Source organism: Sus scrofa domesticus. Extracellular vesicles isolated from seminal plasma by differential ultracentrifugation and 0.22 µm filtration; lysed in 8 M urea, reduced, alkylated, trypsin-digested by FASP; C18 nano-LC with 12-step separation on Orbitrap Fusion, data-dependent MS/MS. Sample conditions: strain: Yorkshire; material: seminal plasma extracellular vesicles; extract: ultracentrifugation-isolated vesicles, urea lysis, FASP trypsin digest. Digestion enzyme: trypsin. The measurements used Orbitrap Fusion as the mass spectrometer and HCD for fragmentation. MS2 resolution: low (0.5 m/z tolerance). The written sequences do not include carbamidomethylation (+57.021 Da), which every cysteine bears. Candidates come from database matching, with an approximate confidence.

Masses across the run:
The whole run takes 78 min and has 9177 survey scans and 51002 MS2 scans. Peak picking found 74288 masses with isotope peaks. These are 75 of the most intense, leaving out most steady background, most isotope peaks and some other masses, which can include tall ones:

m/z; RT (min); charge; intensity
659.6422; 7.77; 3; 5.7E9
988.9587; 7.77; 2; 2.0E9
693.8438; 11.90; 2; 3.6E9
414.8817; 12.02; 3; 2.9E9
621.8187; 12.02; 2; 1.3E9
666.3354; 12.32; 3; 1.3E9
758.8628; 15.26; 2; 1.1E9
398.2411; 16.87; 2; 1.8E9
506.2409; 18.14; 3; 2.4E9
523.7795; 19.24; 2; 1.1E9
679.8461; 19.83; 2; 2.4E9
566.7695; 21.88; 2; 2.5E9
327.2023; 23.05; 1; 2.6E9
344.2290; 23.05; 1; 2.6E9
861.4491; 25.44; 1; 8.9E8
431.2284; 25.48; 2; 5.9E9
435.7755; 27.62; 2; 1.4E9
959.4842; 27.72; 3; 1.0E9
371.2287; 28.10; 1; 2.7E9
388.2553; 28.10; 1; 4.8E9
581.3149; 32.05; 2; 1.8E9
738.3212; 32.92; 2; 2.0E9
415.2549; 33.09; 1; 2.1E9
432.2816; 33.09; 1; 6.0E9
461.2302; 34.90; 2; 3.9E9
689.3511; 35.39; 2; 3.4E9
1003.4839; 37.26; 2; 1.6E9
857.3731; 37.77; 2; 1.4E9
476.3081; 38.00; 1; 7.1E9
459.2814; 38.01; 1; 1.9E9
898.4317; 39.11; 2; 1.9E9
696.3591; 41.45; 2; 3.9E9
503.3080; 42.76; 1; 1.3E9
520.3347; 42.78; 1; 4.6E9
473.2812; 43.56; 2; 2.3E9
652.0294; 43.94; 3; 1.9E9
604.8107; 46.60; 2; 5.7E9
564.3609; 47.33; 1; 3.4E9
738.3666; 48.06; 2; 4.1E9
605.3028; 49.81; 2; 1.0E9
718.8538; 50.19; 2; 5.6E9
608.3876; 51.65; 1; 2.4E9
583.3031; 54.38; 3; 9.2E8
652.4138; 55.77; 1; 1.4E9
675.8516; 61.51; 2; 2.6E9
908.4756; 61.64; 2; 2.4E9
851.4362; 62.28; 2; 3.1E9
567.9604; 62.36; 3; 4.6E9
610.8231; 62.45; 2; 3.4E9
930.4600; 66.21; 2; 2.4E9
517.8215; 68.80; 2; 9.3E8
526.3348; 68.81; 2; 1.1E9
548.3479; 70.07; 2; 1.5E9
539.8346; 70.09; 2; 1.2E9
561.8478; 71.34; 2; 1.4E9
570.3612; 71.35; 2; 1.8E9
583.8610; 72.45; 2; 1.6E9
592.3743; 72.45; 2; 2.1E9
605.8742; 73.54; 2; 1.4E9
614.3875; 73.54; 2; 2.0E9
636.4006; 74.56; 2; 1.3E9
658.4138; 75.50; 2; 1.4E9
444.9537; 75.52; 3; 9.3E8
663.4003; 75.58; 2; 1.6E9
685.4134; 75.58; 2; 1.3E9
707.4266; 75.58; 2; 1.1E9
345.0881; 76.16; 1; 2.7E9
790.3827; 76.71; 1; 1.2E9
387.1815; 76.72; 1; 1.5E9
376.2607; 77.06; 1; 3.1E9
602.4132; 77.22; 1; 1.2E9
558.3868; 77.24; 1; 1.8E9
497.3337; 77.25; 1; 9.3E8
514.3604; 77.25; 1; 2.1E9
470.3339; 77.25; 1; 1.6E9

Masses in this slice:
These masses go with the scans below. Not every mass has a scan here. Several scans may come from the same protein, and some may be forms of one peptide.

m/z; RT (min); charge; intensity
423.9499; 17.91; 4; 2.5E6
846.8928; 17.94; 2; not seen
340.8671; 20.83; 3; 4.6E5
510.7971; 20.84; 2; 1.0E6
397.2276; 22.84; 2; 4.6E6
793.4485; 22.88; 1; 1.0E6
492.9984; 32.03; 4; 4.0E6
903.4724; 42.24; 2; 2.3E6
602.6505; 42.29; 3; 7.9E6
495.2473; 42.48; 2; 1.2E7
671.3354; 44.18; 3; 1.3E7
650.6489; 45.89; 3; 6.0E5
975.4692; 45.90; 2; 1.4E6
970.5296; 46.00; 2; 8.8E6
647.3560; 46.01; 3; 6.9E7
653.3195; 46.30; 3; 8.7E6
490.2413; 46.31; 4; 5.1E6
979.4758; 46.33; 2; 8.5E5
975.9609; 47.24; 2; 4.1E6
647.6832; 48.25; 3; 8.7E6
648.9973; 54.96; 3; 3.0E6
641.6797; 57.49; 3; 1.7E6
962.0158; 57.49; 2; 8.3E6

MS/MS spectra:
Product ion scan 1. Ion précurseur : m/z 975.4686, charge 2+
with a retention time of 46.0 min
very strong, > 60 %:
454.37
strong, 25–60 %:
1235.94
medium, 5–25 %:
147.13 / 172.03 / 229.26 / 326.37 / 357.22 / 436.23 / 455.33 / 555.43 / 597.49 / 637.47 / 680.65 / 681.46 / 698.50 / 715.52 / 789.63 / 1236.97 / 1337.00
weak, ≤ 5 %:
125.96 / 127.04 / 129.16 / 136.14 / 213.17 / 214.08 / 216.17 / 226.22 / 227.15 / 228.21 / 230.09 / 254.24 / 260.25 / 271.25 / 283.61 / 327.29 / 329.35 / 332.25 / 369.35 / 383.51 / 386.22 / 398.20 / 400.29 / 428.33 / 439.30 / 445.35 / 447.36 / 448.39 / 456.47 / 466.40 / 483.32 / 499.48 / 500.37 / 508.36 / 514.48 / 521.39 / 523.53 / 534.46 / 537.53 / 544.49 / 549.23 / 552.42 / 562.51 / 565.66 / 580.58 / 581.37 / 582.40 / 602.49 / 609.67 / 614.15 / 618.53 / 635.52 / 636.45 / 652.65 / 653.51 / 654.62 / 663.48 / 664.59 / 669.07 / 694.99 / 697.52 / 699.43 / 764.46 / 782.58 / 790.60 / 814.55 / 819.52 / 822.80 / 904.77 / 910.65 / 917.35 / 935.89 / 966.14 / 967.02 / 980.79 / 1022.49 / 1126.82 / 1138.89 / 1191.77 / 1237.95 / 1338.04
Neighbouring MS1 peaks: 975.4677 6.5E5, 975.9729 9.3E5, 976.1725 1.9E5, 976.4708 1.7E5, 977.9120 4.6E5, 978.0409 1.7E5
Top candidate: GNVDNNTPYAN[+0.9840]SFTPPIK
ID confidence: very likely
From: EGF-like repeat and discoidin I-like domain-containing protein 3 (EDIL3, A0A8D0HYM5)
What each peak is: y1-H2O 129.16, immonium Y 136.14, y1 147.13, b2 172.03, b3-NH3 254.24, y2 260.25, b3 271.25, y3 357.22, b4-NH3 369.35, b4 386.22, y4 454.37, y4 iso1 455.33, b5-NH3 483.32, b5 500.37, y5 555.43, b6-NH3 597.49, b7-NH3 698.50, b7-NH3 iso1 699.43, b7 715.52, y7 789.63, y7 iso1 790.60, y11 1235.94, y11 iso1 1236.97, y12 1337.00, y12 iso1 1338.04

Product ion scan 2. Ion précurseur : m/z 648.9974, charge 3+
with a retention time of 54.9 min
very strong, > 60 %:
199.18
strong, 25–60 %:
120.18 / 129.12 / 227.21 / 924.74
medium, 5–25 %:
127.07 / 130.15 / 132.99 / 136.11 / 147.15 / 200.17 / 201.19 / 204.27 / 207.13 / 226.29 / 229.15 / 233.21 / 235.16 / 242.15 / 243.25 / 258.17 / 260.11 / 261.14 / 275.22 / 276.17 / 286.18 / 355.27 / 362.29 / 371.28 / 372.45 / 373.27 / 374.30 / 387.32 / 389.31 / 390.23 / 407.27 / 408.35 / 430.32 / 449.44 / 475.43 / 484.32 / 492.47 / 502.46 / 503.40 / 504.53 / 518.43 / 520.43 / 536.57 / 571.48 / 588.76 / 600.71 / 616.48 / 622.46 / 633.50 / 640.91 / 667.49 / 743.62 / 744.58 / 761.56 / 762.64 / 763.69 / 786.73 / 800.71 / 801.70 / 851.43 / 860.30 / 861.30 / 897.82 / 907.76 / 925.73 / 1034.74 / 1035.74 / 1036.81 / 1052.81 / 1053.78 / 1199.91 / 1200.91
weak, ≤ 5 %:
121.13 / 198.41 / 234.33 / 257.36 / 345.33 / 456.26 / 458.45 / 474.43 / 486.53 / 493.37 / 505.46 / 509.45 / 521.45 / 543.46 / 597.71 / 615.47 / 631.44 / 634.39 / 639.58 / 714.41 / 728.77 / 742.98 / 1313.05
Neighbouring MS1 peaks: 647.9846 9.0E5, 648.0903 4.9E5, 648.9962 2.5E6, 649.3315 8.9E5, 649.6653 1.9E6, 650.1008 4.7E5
Top candidate: IIFSGN[+0.9840]LFQYQEDNKK
ID confidence: toss-up
Other contenders: IIFSGNLFQ[+0.9840]YQEDNKK - long shot; IIFSGNLFQYQEDN[+0.9840]KK - long shot; IIFSGNLFQYQ[+0.9840]EDNKK - long shot
From: Protein Niban 2 (FAM129B, A0A0B8RSY4)
What each peak is for the first candidate: immonium F 120.18, immonium Y 136.11, y1 147.15, a2 199.18, b2 227.21, y2-H2O 257.36, y2 275.22, y3 389.31, y3 iso1 390.23, y4-H2O 486.53, y4 504.53, y4 iso1 505.46, b5 518.43, y5 or b6 633.50, y12 2+ 742.98, y6-NH3 744.58, y6 761.56, y13 2+ 786.73, y14 2+ 860.30, y15-H2O 2+ or y7-NH3 907.76, y7 924.74, y7 iso1 925.73, y8 1052.81, y8 iso1 1053.78, y9 1199.91, y9 iso1 1200.91

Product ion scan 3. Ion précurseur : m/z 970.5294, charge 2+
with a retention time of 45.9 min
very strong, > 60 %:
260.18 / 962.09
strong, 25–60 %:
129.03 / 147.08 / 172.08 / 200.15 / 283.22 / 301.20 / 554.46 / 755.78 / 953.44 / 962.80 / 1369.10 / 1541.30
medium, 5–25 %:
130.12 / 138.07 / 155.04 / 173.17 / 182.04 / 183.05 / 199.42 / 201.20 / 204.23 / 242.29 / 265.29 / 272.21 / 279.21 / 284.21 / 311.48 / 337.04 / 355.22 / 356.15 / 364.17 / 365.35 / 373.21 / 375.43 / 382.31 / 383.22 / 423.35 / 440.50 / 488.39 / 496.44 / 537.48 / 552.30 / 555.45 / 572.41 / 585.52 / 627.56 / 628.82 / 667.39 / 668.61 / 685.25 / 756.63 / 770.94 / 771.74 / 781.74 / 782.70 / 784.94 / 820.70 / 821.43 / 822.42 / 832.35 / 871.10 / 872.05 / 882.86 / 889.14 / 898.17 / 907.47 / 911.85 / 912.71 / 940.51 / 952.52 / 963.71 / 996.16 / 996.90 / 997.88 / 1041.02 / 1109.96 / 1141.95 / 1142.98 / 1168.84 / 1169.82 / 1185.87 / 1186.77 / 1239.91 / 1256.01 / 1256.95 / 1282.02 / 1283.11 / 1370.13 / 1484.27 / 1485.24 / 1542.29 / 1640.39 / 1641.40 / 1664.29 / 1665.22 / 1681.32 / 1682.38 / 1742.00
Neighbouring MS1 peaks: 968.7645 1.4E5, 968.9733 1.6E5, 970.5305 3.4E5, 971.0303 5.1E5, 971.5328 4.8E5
Top candidate: QATVGDINTERPGILDLK
ID confidence: near certain
From: Acyl-CoA-binding protein (DBI, P12026)
What each peak is: y1 147.08, b2 200.15, y2-H2O 242.29, y2 260.18, b3-H2O 283.22, b3 301.20, y3 375.43, b4-H2O 382.31, b5-NH3 440.50, y4 488.39, b6-H2O 554.46, b6 572.41, y11 2+ 628.82, b7-H2O 667.39, y12 2+ or b7 685.25, y7 755.78, y7 iso1 756.63, b8-H2O 781.74, y15 2+ 820.70, y16 2+ 871.10, y8 911.85, y8 iso1 912.71, y10 1141.95, y10 iso1 1142.98, b11-NH3 1168.84, b11-NH3 iso1 1169.82, b11 1185.87, b11 iso1 1186.77, y11 1256.01, y11 iso1 1256.95, y12 1369.10, y12 iso1 1370.13, y14 1541.30, y14 iso1 1542.29

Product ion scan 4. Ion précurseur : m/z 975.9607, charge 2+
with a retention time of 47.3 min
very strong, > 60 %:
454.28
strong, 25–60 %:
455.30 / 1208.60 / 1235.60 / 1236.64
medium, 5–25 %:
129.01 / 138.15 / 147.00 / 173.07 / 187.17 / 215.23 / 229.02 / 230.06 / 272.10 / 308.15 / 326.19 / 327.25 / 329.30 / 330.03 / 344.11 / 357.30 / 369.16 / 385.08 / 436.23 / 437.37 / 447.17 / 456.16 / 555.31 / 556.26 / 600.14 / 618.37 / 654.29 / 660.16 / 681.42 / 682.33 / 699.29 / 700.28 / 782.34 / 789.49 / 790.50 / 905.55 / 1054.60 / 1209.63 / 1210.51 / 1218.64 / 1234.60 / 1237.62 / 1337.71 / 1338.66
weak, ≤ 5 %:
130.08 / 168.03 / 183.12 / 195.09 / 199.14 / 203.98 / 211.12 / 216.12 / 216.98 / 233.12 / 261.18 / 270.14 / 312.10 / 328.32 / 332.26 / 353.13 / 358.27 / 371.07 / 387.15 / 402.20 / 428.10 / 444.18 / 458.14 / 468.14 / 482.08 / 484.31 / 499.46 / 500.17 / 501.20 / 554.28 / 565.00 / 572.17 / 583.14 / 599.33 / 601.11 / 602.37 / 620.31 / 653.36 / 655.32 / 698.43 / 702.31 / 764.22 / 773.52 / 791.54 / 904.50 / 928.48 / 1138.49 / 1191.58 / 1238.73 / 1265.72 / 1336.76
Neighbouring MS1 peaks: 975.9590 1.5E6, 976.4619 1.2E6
Relative to scan 1, this peptide measures about 0.98 Da heavier. The peaks in common include scan 1's y1, y3, y4, y5, y7 and y11.
Top candidate: GN[+0.9840]VDNNTPYAN[+0.9840]SFTPPIK
ID confidence: near certain
From: EGF-like repeat and discoidin I-like domain-containing protein 3 (EDIL3, A0A8D0HYM5)
What each peak is: y1 147.00, b2 173.07, b3 272.10, y3 357.30, y3 iso1 358.27, b4-H2O 369.16, b4 387.15, y4-H2O 436.23, y4 454.28, y4 iso1 455.30, b5 501.20, y5 555.31, b7-NH3 699.29, b7-NH3 iso1 700.28, y6 702.31, y7 789.49, y8 904.50, y10 1138.49, y11-NH3 1218.64, y11 1235.60

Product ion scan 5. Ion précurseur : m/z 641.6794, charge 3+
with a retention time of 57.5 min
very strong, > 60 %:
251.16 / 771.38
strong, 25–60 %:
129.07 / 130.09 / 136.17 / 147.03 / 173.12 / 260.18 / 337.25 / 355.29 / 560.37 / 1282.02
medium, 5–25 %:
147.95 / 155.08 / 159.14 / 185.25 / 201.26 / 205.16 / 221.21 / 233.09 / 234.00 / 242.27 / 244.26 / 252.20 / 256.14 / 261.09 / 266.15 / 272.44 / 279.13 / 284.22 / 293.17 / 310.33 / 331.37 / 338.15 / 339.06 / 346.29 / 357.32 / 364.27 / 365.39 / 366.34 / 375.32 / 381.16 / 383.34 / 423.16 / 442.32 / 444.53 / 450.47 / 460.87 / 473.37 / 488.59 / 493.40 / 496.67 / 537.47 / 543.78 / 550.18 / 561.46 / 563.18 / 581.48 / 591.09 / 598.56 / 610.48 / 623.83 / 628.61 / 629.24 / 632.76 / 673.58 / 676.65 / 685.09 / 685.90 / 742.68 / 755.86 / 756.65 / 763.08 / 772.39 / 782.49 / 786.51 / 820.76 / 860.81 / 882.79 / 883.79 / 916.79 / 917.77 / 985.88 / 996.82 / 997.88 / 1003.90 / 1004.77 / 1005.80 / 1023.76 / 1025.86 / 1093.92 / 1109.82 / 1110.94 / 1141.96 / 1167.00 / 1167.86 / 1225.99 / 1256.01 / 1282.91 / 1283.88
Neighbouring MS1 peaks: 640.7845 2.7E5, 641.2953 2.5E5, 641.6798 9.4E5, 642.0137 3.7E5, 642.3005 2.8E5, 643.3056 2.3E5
Against scan 3, this peptide measures about 17.03 Da lighter. The peaks in common include that scan's y1, y2, y3 and y11 2+. Moved by the same mass: scan 3's b3 to 284.22.
Top candidate: [-17.0265]-QATVGDINTERPGILDLK
ID confidence: near certain
From: Acyl-CoA-binding protein (DBI, P12026)
What each peak is: y1-H2O 129.07, y1 147.03, a2 155.08, a3 256.14, y2 260.18, b3-H2O 266.15, b3 284.22, y3 375.32, b4 383.34, b5-NH3 423.16, b9 2+ 442.32, y11 2+ 628.61, y12 2+ 685.09, y13 2+ 742.68, y14 2+ 771.38, b8 782.49

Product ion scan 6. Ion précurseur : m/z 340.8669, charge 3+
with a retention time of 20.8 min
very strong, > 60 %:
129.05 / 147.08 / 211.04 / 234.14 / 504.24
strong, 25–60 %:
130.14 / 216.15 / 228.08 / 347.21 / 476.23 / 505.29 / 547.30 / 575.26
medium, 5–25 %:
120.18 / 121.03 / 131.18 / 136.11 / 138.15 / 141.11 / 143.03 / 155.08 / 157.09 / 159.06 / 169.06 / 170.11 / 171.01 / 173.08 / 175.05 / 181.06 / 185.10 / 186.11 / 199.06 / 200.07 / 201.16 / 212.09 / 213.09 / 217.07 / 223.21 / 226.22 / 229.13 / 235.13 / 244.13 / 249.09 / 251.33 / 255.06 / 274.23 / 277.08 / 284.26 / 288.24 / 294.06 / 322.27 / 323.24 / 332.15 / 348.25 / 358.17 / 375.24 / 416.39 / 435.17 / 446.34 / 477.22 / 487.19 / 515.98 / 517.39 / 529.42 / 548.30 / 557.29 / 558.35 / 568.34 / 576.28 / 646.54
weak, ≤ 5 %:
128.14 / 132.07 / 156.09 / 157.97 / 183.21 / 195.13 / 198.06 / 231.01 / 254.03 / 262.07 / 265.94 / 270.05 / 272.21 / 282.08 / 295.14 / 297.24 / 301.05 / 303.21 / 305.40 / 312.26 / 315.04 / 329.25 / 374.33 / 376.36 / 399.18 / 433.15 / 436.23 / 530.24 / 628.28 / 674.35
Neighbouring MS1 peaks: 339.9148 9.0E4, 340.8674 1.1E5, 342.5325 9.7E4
Top candidate: ARFEAVLSK
ID confidence: near certain
From: Protein Niban 2 (FAM129B, A0A0B8RSY4)
What each peak is: immonium F 120.18, y1-H2O 129.05, y1 147.08, b2 228.08, y2 234.14, y3 347.21, b3 375.24, b3 iso1 376.36, y4 446.34, b4 504.24, b4 iso1 505.29, y5 517.39, b5 575.26, b5 iso1 576.28, b6 674.35

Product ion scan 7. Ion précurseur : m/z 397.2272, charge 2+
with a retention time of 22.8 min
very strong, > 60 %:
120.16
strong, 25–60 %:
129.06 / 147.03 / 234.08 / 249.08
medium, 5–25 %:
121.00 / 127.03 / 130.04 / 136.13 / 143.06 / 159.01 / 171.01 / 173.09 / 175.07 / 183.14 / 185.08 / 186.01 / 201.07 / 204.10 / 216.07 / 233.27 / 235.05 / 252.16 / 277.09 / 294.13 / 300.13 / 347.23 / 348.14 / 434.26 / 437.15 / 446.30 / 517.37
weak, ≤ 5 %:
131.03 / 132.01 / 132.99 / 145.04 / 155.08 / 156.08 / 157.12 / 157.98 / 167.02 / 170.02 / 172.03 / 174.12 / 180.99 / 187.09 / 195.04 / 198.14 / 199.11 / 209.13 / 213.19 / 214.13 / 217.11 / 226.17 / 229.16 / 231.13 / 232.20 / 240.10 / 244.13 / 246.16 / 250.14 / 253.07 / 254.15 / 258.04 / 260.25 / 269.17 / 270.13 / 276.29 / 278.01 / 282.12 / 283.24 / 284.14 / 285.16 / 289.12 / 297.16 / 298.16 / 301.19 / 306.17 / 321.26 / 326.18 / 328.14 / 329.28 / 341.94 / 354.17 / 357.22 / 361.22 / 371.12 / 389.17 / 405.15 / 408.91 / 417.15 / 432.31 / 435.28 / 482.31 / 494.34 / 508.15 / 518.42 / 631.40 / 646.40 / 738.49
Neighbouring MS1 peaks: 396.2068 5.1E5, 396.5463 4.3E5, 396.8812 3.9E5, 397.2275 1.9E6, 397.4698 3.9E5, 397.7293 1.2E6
Against scan 6, this peptide measures about 227.14 Da lighter. The peaks in common include that scan's y1, y2, y3, y4 and y5. Moved by the same mass: that scan's b4 to 277.09 (b2 here).
Top candidate: FEAVLSK
ID confidence: near certain
From: Protein Niban 2 (FAM129B, A0A0B8RSY4)
What each peak is: y1-H2O 129.06, y1 147.03, y2-H2O 216.07, y2 234.08, a2 249.08, b2 277.09, y3 347.23, y4 446.30, y5 517.37, y5 iso1 518.42, y6 646.40

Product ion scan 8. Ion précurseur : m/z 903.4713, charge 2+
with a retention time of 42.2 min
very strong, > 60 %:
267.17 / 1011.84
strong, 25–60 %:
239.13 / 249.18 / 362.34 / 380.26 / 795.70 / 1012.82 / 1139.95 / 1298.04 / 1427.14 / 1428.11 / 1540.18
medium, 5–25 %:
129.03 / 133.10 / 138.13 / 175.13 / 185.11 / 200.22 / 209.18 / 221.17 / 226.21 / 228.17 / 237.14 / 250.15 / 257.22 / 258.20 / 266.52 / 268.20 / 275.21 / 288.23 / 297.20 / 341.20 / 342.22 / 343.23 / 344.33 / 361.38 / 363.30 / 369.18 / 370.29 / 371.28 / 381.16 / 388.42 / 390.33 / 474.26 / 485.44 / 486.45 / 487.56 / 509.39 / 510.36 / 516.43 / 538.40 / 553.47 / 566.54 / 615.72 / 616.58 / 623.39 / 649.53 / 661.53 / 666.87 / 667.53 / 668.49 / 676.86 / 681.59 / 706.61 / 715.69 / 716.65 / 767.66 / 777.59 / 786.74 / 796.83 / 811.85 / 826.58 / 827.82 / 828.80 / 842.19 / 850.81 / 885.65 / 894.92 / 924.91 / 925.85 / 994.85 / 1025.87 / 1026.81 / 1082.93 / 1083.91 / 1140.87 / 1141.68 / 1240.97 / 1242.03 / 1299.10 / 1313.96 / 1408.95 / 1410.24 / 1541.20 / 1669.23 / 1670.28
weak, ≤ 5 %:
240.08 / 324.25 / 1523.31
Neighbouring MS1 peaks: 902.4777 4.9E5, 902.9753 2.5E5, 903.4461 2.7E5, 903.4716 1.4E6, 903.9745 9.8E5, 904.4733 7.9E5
Top candidate: HEIEGTGAPQAQLLWR
ID confidence: near certain
From: Protein Niban 2 (FAM129B, A0A0B8RSY4)
What each peak is: a2 239.13, b2-H2O 249.18, b2 267.17, y2 361.38, b3-H2O 362.34, b3-H2O iso1 363.30, b3 380.26, b3 iso1 381.16, b4 509.39, b4 iso1 510.36, a5 538.40, b5 566.54, b6-H2O 649.53, b6 667.53, b7-H2O 706.61, y5 715.69, a8 767.66, b8-H2O 777.59, y6 786.74, b8 795.70, b8 iso1 796.83, p-H2O 2+ 894.92, y8-NH3 994.85, y8 1011.84, y8 iso1 1012.82, y9 1082.93, y9 iso1 1083.91, y10 1139.95, y10 iso1 1140.87, y11 1240.97, y11 iso1 1242.03, y12 1298.04, y12 iso1 1299.10, y13-H2O 1408.95, y13 1427.14, y13 iso1 1428.11, y14 1540.18, y14 iso1 1541.20, y15 1669.23, y15 iso1 1670.28

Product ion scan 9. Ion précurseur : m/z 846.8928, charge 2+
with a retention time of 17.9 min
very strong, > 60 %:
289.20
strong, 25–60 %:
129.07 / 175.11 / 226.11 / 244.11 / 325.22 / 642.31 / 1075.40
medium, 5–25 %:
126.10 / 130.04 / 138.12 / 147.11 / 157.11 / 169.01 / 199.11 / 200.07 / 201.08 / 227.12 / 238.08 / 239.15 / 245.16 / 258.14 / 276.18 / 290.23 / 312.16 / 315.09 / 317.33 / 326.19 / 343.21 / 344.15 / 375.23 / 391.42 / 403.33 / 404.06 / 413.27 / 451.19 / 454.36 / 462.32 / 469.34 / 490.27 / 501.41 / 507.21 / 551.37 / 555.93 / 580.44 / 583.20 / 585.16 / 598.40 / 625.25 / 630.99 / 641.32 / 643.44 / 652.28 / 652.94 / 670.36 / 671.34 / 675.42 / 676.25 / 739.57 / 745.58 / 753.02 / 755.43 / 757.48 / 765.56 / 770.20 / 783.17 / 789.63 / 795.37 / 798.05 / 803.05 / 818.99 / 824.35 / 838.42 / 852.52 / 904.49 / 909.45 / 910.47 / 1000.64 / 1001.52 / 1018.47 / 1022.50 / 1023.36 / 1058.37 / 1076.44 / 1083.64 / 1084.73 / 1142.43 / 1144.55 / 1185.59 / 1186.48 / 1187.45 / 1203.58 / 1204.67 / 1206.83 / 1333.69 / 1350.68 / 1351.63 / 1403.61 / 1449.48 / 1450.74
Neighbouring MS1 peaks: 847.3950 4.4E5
Top candidate: DKVFQGNFDNDTHR
ID confidence: near certain
From: EGF-like repeat and discoidin I-like domain-containing protein 3 (EDIL3, A0A8D0HYM5)
What each peak is: y1-H2O 157.11, y1 175.11, b2-H2O 226.11, b2 244.11, y2 312.16, a3 315.09, b3-H2O 325.22, b3 343.21, y3 413.27, a4 462.32, b4 490.27, y5-NH3 625.25, y5 642.31, y5 iso1 643.44, b6 675.42, y6 757.48, y13 2+ 789.63, y7 904.49, y8 1018.47, y9-NH3 1058.37, y9 1075.40, y9 iso1 1076.44, y10-H2O 1185.59, y10-NH3 1186.48, y10-NH3 iso1 1187.45, y10 1203.58, y10 iso1 1204.67, y11 1350.68, y11 iso1 1351.63

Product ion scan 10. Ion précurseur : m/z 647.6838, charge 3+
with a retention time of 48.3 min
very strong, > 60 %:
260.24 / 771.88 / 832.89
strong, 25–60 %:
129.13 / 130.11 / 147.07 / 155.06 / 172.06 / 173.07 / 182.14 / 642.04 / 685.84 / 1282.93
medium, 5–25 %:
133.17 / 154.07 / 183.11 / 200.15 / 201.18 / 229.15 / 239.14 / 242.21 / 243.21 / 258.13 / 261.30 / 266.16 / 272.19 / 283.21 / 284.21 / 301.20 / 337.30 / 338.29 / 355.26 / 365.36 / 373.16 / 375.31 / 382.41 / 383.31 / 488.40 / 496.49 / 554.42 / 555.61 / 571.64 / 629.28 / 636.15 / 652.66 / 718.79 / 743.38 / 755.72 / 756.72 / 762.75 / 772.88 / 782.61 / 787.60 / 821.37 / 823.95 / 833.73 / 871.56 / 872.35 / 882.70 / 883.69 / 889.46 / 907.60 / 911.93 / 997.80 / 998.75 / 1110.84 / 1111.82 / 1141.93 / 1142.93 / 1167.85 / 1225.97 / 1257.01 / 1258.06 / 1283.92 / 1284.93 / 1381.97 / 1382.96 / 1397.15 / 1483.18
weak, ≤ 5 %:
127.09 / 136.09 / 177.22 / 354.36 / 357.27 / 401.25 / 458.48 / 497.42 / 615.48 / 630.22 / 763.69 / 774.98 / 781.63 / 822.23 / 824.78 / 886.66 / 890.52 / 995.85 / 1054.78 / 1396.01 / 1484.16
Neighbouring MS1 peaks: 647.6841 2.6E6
Relative to scan 3, this peptide measures about 0.99 Da heavier. Shared peaks include scan 3's b3, y1, y2, y3, y4, y7, y11 2+ and y16 2+.
Top candidate: QATVGDIN[+0.9840]TERPGILDLK
ID confidence: very likely
From: Acyl-CoA-binding protein (DBI, P12026)
What each peak is: y1-H2O 129.13, y1 147.07, a2 172.06, b2-H2O 182.14, b2 200.15, y2-H2O 242.21, y2 260.24, b3-H2O 283.21, b3 301.20, y3-H2O 357.27, y3 375.31, y4 488.40, b6-H2O 554.42, y10 2+ 571.64, y11 2+ 629.28, p-H2O 3+ 642.04, y12 2+ 685.84, y13 2+ 743.38, y7 755.72, y7 iso1 756.72, y14 2+ 771.88, y15 2+ 821.37, b16-H2O 2+ or b16-NH3 2+ 832.89, y16 2+ 871.56

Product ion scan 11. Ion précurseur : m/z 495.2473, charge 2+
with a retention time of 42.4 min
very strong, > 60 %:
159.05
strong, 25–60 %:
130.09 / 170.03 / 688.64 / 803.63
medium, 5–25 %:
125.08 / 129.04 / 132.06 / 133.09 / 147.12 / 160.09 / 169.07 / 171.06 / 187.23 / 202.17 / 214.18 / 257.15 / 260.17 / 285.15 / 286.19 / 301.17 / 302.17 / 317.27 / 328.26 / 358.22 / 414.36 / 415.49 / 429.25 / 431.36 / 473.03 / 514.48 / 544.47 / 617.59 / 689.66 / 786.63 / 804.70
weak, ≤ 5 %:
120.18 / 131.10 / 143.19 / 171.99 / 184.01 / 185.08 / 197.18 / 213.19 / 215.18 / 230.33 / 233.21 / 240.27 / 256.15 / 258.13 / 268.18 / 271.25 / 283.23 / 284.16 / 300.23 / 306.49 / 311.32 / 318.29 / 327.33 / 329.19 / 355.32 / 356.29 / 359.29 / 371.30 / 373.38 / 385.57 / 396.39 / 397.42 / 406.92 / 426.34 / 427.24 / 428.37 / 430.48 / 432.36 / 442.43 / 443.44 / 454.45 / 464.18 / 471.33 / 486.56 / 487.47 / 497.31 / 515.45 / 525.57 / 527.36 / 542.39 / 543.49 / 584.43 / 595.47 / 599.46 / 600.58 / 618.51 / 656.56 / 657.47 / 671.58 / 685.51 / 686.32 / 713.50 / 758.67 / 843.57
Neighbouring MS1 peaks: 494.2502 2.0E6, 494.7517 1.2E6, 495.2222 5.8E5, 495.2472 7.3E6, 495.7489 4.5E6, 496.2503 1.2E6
Top candidate: WDAWNGLK
ID confidence: near certain
From: Acyl-CoA-binding protein (DBI, P12026)
What each peak is: y1-H2O 129.04, y1-NH3 130.09, y1 147.12, y2 260.17, b2-H2O 284.16, b2 302.17, y3 317.27, b3-H2O 355.32, b3 373.38, y4-NH3 414.36, y4 431.36, y4 iso1 432.36, y5 617.59, y5 iso1 618.51, y6 688.64, y6 iso1 689.66, y7 803.63, y7 iso1 804.70, b7 843.57

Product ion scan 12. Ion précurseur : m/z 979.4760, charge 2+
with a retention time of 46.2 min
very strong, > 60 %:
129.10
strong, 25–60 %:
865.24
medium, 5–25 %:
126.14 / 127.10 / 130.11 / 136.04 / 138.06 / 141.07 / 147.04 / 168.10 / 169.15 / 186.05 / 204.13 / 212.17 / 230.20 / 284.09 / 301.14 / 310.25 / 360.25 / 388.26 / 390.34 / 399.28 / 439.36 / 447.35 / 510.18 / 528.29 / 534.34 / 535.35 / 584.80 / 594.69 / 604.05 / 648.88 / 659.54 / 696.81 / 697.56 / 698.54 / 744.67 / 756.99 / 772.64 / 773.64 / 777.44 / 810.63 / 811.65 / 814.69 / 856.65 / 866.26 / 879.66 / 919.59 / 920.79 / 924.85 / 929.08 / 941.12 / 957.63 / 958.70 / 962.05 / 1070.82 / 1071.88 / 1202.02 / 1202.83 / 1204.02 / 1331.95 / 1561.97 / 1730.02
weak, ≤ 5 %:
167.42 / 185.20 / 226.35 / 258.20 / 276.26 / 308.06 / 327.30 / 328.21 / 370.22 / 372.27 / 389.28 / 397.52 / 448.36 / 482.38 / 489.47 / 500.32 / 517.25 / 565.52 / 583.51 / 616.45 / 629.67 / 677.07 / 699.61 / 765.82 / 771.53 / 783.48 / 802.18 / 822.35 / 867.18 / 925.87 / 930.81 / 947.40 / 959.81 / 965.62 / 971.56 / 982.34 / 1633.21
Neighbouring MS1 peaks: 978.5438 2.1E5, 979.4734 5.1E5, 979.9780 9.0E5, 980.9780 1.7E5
Top candidate: TKPADDEMLFIYSHYK
ID confidence: near certain
From: Acyl-CoA-binding protein (DBI, P12026)
What each peak is: y1-H2O 129.10, immonium Y 136.04, y1 147.04, b2-H2O 212.17, b2 230.20, y2 or b3-NH3 310.25, b3 327.30, a4 370.22, y3 447.35, y3 iso1 448.36, y4 534.34, y4 iso1 535.35, y5 697.56, y6 810.63, y14 2+ 865.24, y15 2+ 929.08, y7 957.63, y7 iso1 958.70, y8 1070.82

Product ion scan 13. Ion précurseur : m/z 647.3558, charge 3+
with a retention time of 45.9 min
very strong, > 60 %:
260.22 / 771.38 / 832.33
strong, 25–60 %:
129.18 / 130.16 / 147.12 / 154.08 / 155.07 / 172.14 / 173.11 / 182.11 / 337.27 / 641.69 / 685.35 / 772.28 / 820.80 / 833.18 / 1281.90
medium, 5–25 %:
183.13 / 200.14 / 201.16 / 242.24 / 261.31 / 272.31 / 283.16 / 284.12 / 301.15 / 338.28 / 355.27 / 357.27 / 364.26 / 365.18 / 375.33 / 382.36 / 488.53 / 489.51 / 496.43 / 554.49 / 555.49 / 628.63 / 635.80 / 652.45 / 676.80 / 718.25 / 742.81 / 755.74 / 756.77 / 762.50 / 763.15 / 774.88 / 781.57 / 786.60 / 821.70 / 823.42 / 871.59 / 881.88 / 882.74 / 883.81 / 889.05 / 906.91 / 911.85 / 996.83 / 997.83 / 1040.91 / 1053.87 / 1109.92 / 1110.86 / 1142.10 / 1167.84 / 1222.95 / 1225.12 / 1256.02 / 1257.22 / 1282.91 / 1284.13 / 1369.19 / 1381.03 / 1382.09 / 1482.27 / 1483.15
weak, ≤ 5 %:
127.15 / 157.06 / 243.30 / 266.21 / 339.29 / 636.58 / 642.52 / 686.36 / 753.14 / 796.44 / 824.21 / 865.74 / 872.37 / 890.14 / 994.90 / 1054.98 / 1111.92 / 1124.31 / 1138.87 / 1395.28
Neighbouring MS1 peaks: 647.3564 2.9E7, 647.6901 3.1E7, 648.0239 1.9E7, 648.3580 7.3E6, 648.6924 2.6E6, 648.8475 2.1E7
Same neutral mass as scan 3, in a different charge state and at about the same time. Recurring here: scan 3's b2, b3, y1, y2, y3, y11 2+ and y15 2+.
Top candidate: QATVGDINTERPGILDLK
ID confidence: near certain
From: Acyl-CoA-binding protein (DBI, P12026)
What each peak is: y1-H2O 129.18, y1 147.12, a2 172.14, b2-H2O 182.11, b2 200.14, y2-H2O 242.24, y2 260.22, b3-H2O 283.16, b3-NH3 284.12, b3 301.15, y3-H2O 357.27, y3 375.33, y11 2+ 628.63, b7 685.35, b7 iso1 686.36, y13 2+ 742.81, y14 2+ or a8 771.38, y15 2+ 820.80

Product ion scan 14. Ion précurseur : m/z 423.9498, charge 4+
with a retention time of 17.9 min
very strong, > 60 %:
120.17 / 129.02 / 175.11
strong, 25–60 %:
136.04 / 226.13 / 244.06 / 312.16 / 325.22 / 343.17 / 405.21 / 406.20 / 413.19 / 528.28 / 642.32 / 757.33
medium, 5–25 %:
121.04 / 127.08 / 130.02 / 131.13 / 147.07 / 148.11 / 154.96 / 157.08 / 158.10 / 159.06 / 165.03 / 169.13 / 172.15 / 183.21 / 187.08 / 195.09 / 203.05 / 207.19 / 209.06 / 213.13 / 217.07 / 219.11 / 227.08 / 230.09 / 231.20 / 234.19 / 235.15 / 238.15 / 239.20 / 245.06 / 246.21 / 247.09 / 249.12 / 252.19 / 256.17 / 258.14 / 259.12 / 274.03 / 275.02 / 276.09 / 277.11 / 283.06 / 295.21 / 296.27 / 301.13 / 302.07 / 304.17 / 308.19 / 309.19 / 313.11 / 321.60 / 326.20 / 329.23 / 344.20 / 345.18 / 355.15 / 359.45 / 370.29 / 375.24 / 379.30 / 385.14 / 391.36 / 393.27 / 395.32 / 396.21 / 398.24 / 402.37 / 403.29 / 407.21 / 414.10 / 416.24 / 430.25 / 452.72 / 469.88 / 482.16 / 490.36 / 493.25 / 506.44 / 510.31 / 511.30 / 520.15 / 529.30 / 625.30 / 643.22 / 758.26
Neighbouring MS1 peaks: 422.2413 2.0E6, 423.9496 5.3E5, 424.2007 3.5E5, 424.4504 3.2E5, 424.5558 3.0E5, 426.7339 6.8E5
The same neutral mass as scan 9, at another charge and at about the same time. Recurring here: scan 9's b2, b3, y1, y2, y3, y5 and y6.
Top candidate: DKVFQGNFDNDTHR
ID confidence: near certain
From: EGF-like repeat and discoidin I-like domain-containing protein 3 (EDIL3, A0A8D0HYM5)
What each peak is: immonium F 120.17, y1 175.11, b2-H2O 226.13, b2 244.06, y2 312.16, b3-H2O 325.22, b3 343.17, y3 413.19, y3 iso1 414.10, y7 2+ 452.72, y4 528.28, y4 iso1 529.30, y5-NH3 625.30, y5 642.32, y5 iso1 643.22, y6 757.33, y6 iso1 758.26

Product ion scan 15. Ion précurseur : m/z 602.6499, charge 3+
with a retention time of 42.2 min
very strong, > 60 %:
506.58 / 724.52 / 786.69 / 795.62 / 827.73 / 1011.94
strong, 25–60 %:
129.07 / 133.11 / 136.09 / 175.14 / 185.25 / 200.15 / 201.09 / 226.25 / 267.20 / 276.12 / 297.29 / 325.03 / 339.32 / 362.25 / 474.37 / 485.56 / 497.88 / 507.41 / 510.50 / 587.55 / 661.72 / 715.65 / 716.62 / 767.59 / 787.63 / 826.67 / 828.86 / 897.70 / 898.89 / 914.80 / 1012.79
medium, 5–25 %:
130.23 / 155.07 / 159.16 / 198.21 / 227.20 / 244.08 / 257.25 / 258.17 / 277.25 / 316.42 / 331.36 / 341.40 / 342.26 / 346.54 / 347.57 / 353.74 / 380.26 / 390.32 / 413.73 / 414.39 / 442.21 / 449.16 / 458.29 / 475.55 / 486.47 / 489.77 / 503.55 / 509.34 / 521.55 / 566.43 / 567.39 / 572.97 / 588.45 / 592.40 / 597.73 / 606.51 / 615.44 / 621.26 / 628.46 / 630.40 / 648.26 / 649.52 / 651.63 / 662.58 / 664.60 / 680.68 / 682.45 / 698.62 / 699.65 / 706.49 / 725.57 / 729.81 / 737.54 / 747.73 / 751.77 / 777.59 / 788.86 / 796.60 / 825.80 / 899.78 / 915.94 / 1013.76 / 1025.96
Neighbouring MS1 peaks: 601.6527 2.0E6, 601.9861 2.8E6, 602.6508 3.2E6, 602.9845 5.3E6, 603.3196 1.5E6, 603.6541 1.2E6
Same neutral mass as scan 8, in a different charge state and at about the same time. Recurring here: scan 8's b5, b8, y5 and y6.
Top candidate: HEIEGTGAPQAQLLWR
ID confidence: near certain
From: Protein Niban 2 (FAM129B, A0A0B8RSY4)
What each peak is: y3 474.37, y8 2+ 506.58, b5 566.43, y4 587.55, y4 iso1 588.45, y11 2+ 621.26, y12 2+ or b6-H2O 649.52, y5-NH3 698.62, b7-H2O 706.49, y5 715.65, y5 iso1 716.62, b7 724.52, b7 iso1 725.57, b8-H2O 777.59, y6 786.69, y6 iso1 787.63, b8 795.62, b8 iso1 796.60, y7 914.80, y7 iso1 915.94

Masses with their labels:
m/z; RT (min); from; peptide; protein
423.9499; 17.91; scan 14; DKVFQGNFDNDTHR; EDIL3
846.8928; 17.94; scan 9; DKVFQGNFDNDTHR; EDIL3
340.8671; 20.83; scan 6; ARFEAVLSK; FAM129B
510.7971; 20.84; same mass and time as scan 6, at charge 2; ARFEAVLSK; FAM129B
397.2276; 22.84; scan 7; FEAVLSK; FAM129B
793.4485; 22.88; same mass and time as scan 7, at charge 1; FEAVLSK; FAM129B
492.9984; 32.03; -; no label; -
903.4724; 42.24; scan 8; HEIEGTGAPQAQLLWR; FAM129B
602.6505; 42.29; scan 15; HEIEGTGAPQAQLLWR; FAM129B
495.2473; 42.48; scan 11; WDAWNGLK; DBI
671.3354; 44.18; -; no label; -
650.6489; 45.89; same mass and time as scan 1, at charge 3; GNVDNNTPYAN[+0.9840]SFTPPIK; EDIL3
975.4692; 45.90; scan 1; GNVDNNTPYAN[+0.9840]SFTPPIK; EDIL3
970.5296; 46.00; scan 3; QATVGDINTERPGILDLK; DBI
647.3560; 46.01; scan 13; QATVGDINTERPGILDLK; DBI
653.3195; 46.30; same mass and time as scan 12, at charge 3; TKPADDEMLFIYSHYK; DBI
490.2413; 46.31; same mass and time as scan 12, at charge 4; TKPADDEMLFIYSHYK; DBI
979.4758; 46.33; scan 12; TKPADDEMLFIYSHYK; DBI
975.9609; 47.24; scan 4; GN[+0.9840]VDNNTPYAN[+0.9840]SFTPPIK; EDIL3
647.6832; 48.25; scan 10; QATVGDIN[+0.9840]TERPGILDLK; DBI
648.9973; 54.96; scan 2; IIFSGN[+0.9840]LFQYQEDNKK (site uncertain); FAM129B
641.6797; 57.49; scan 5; [-17.0265]-QATVGDINTERPGILDLK; DBI
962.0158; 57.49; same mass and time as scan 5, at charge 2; [-17.0265]-QATVGDINTERPGILDLK; DBI

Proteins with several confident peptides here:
- Scans 1, 4, 9 and 14: 2 peptides of EGF-like repeat and discoidin I-like domain-containing protein 3 (EDIL3, A0A8D0HYM5). These scans cover residues 273-290 and 430-443 of its 480 residues.
- Scans 2, 6, 7, 8 and 15: 4 peptides of Protein Niban 2 (FAM129B, A0A0B8RSY4). These scans cover residues 46-61, 69-84 and 285-293 of its 747 residues.
- Scans 3, 5, 10, 11, 12 and 13: 3 peptides of Acyl-CoA-binding protein (DBI, P12026). These scans cover residues 18-51 and 56-63 of its 87 residues.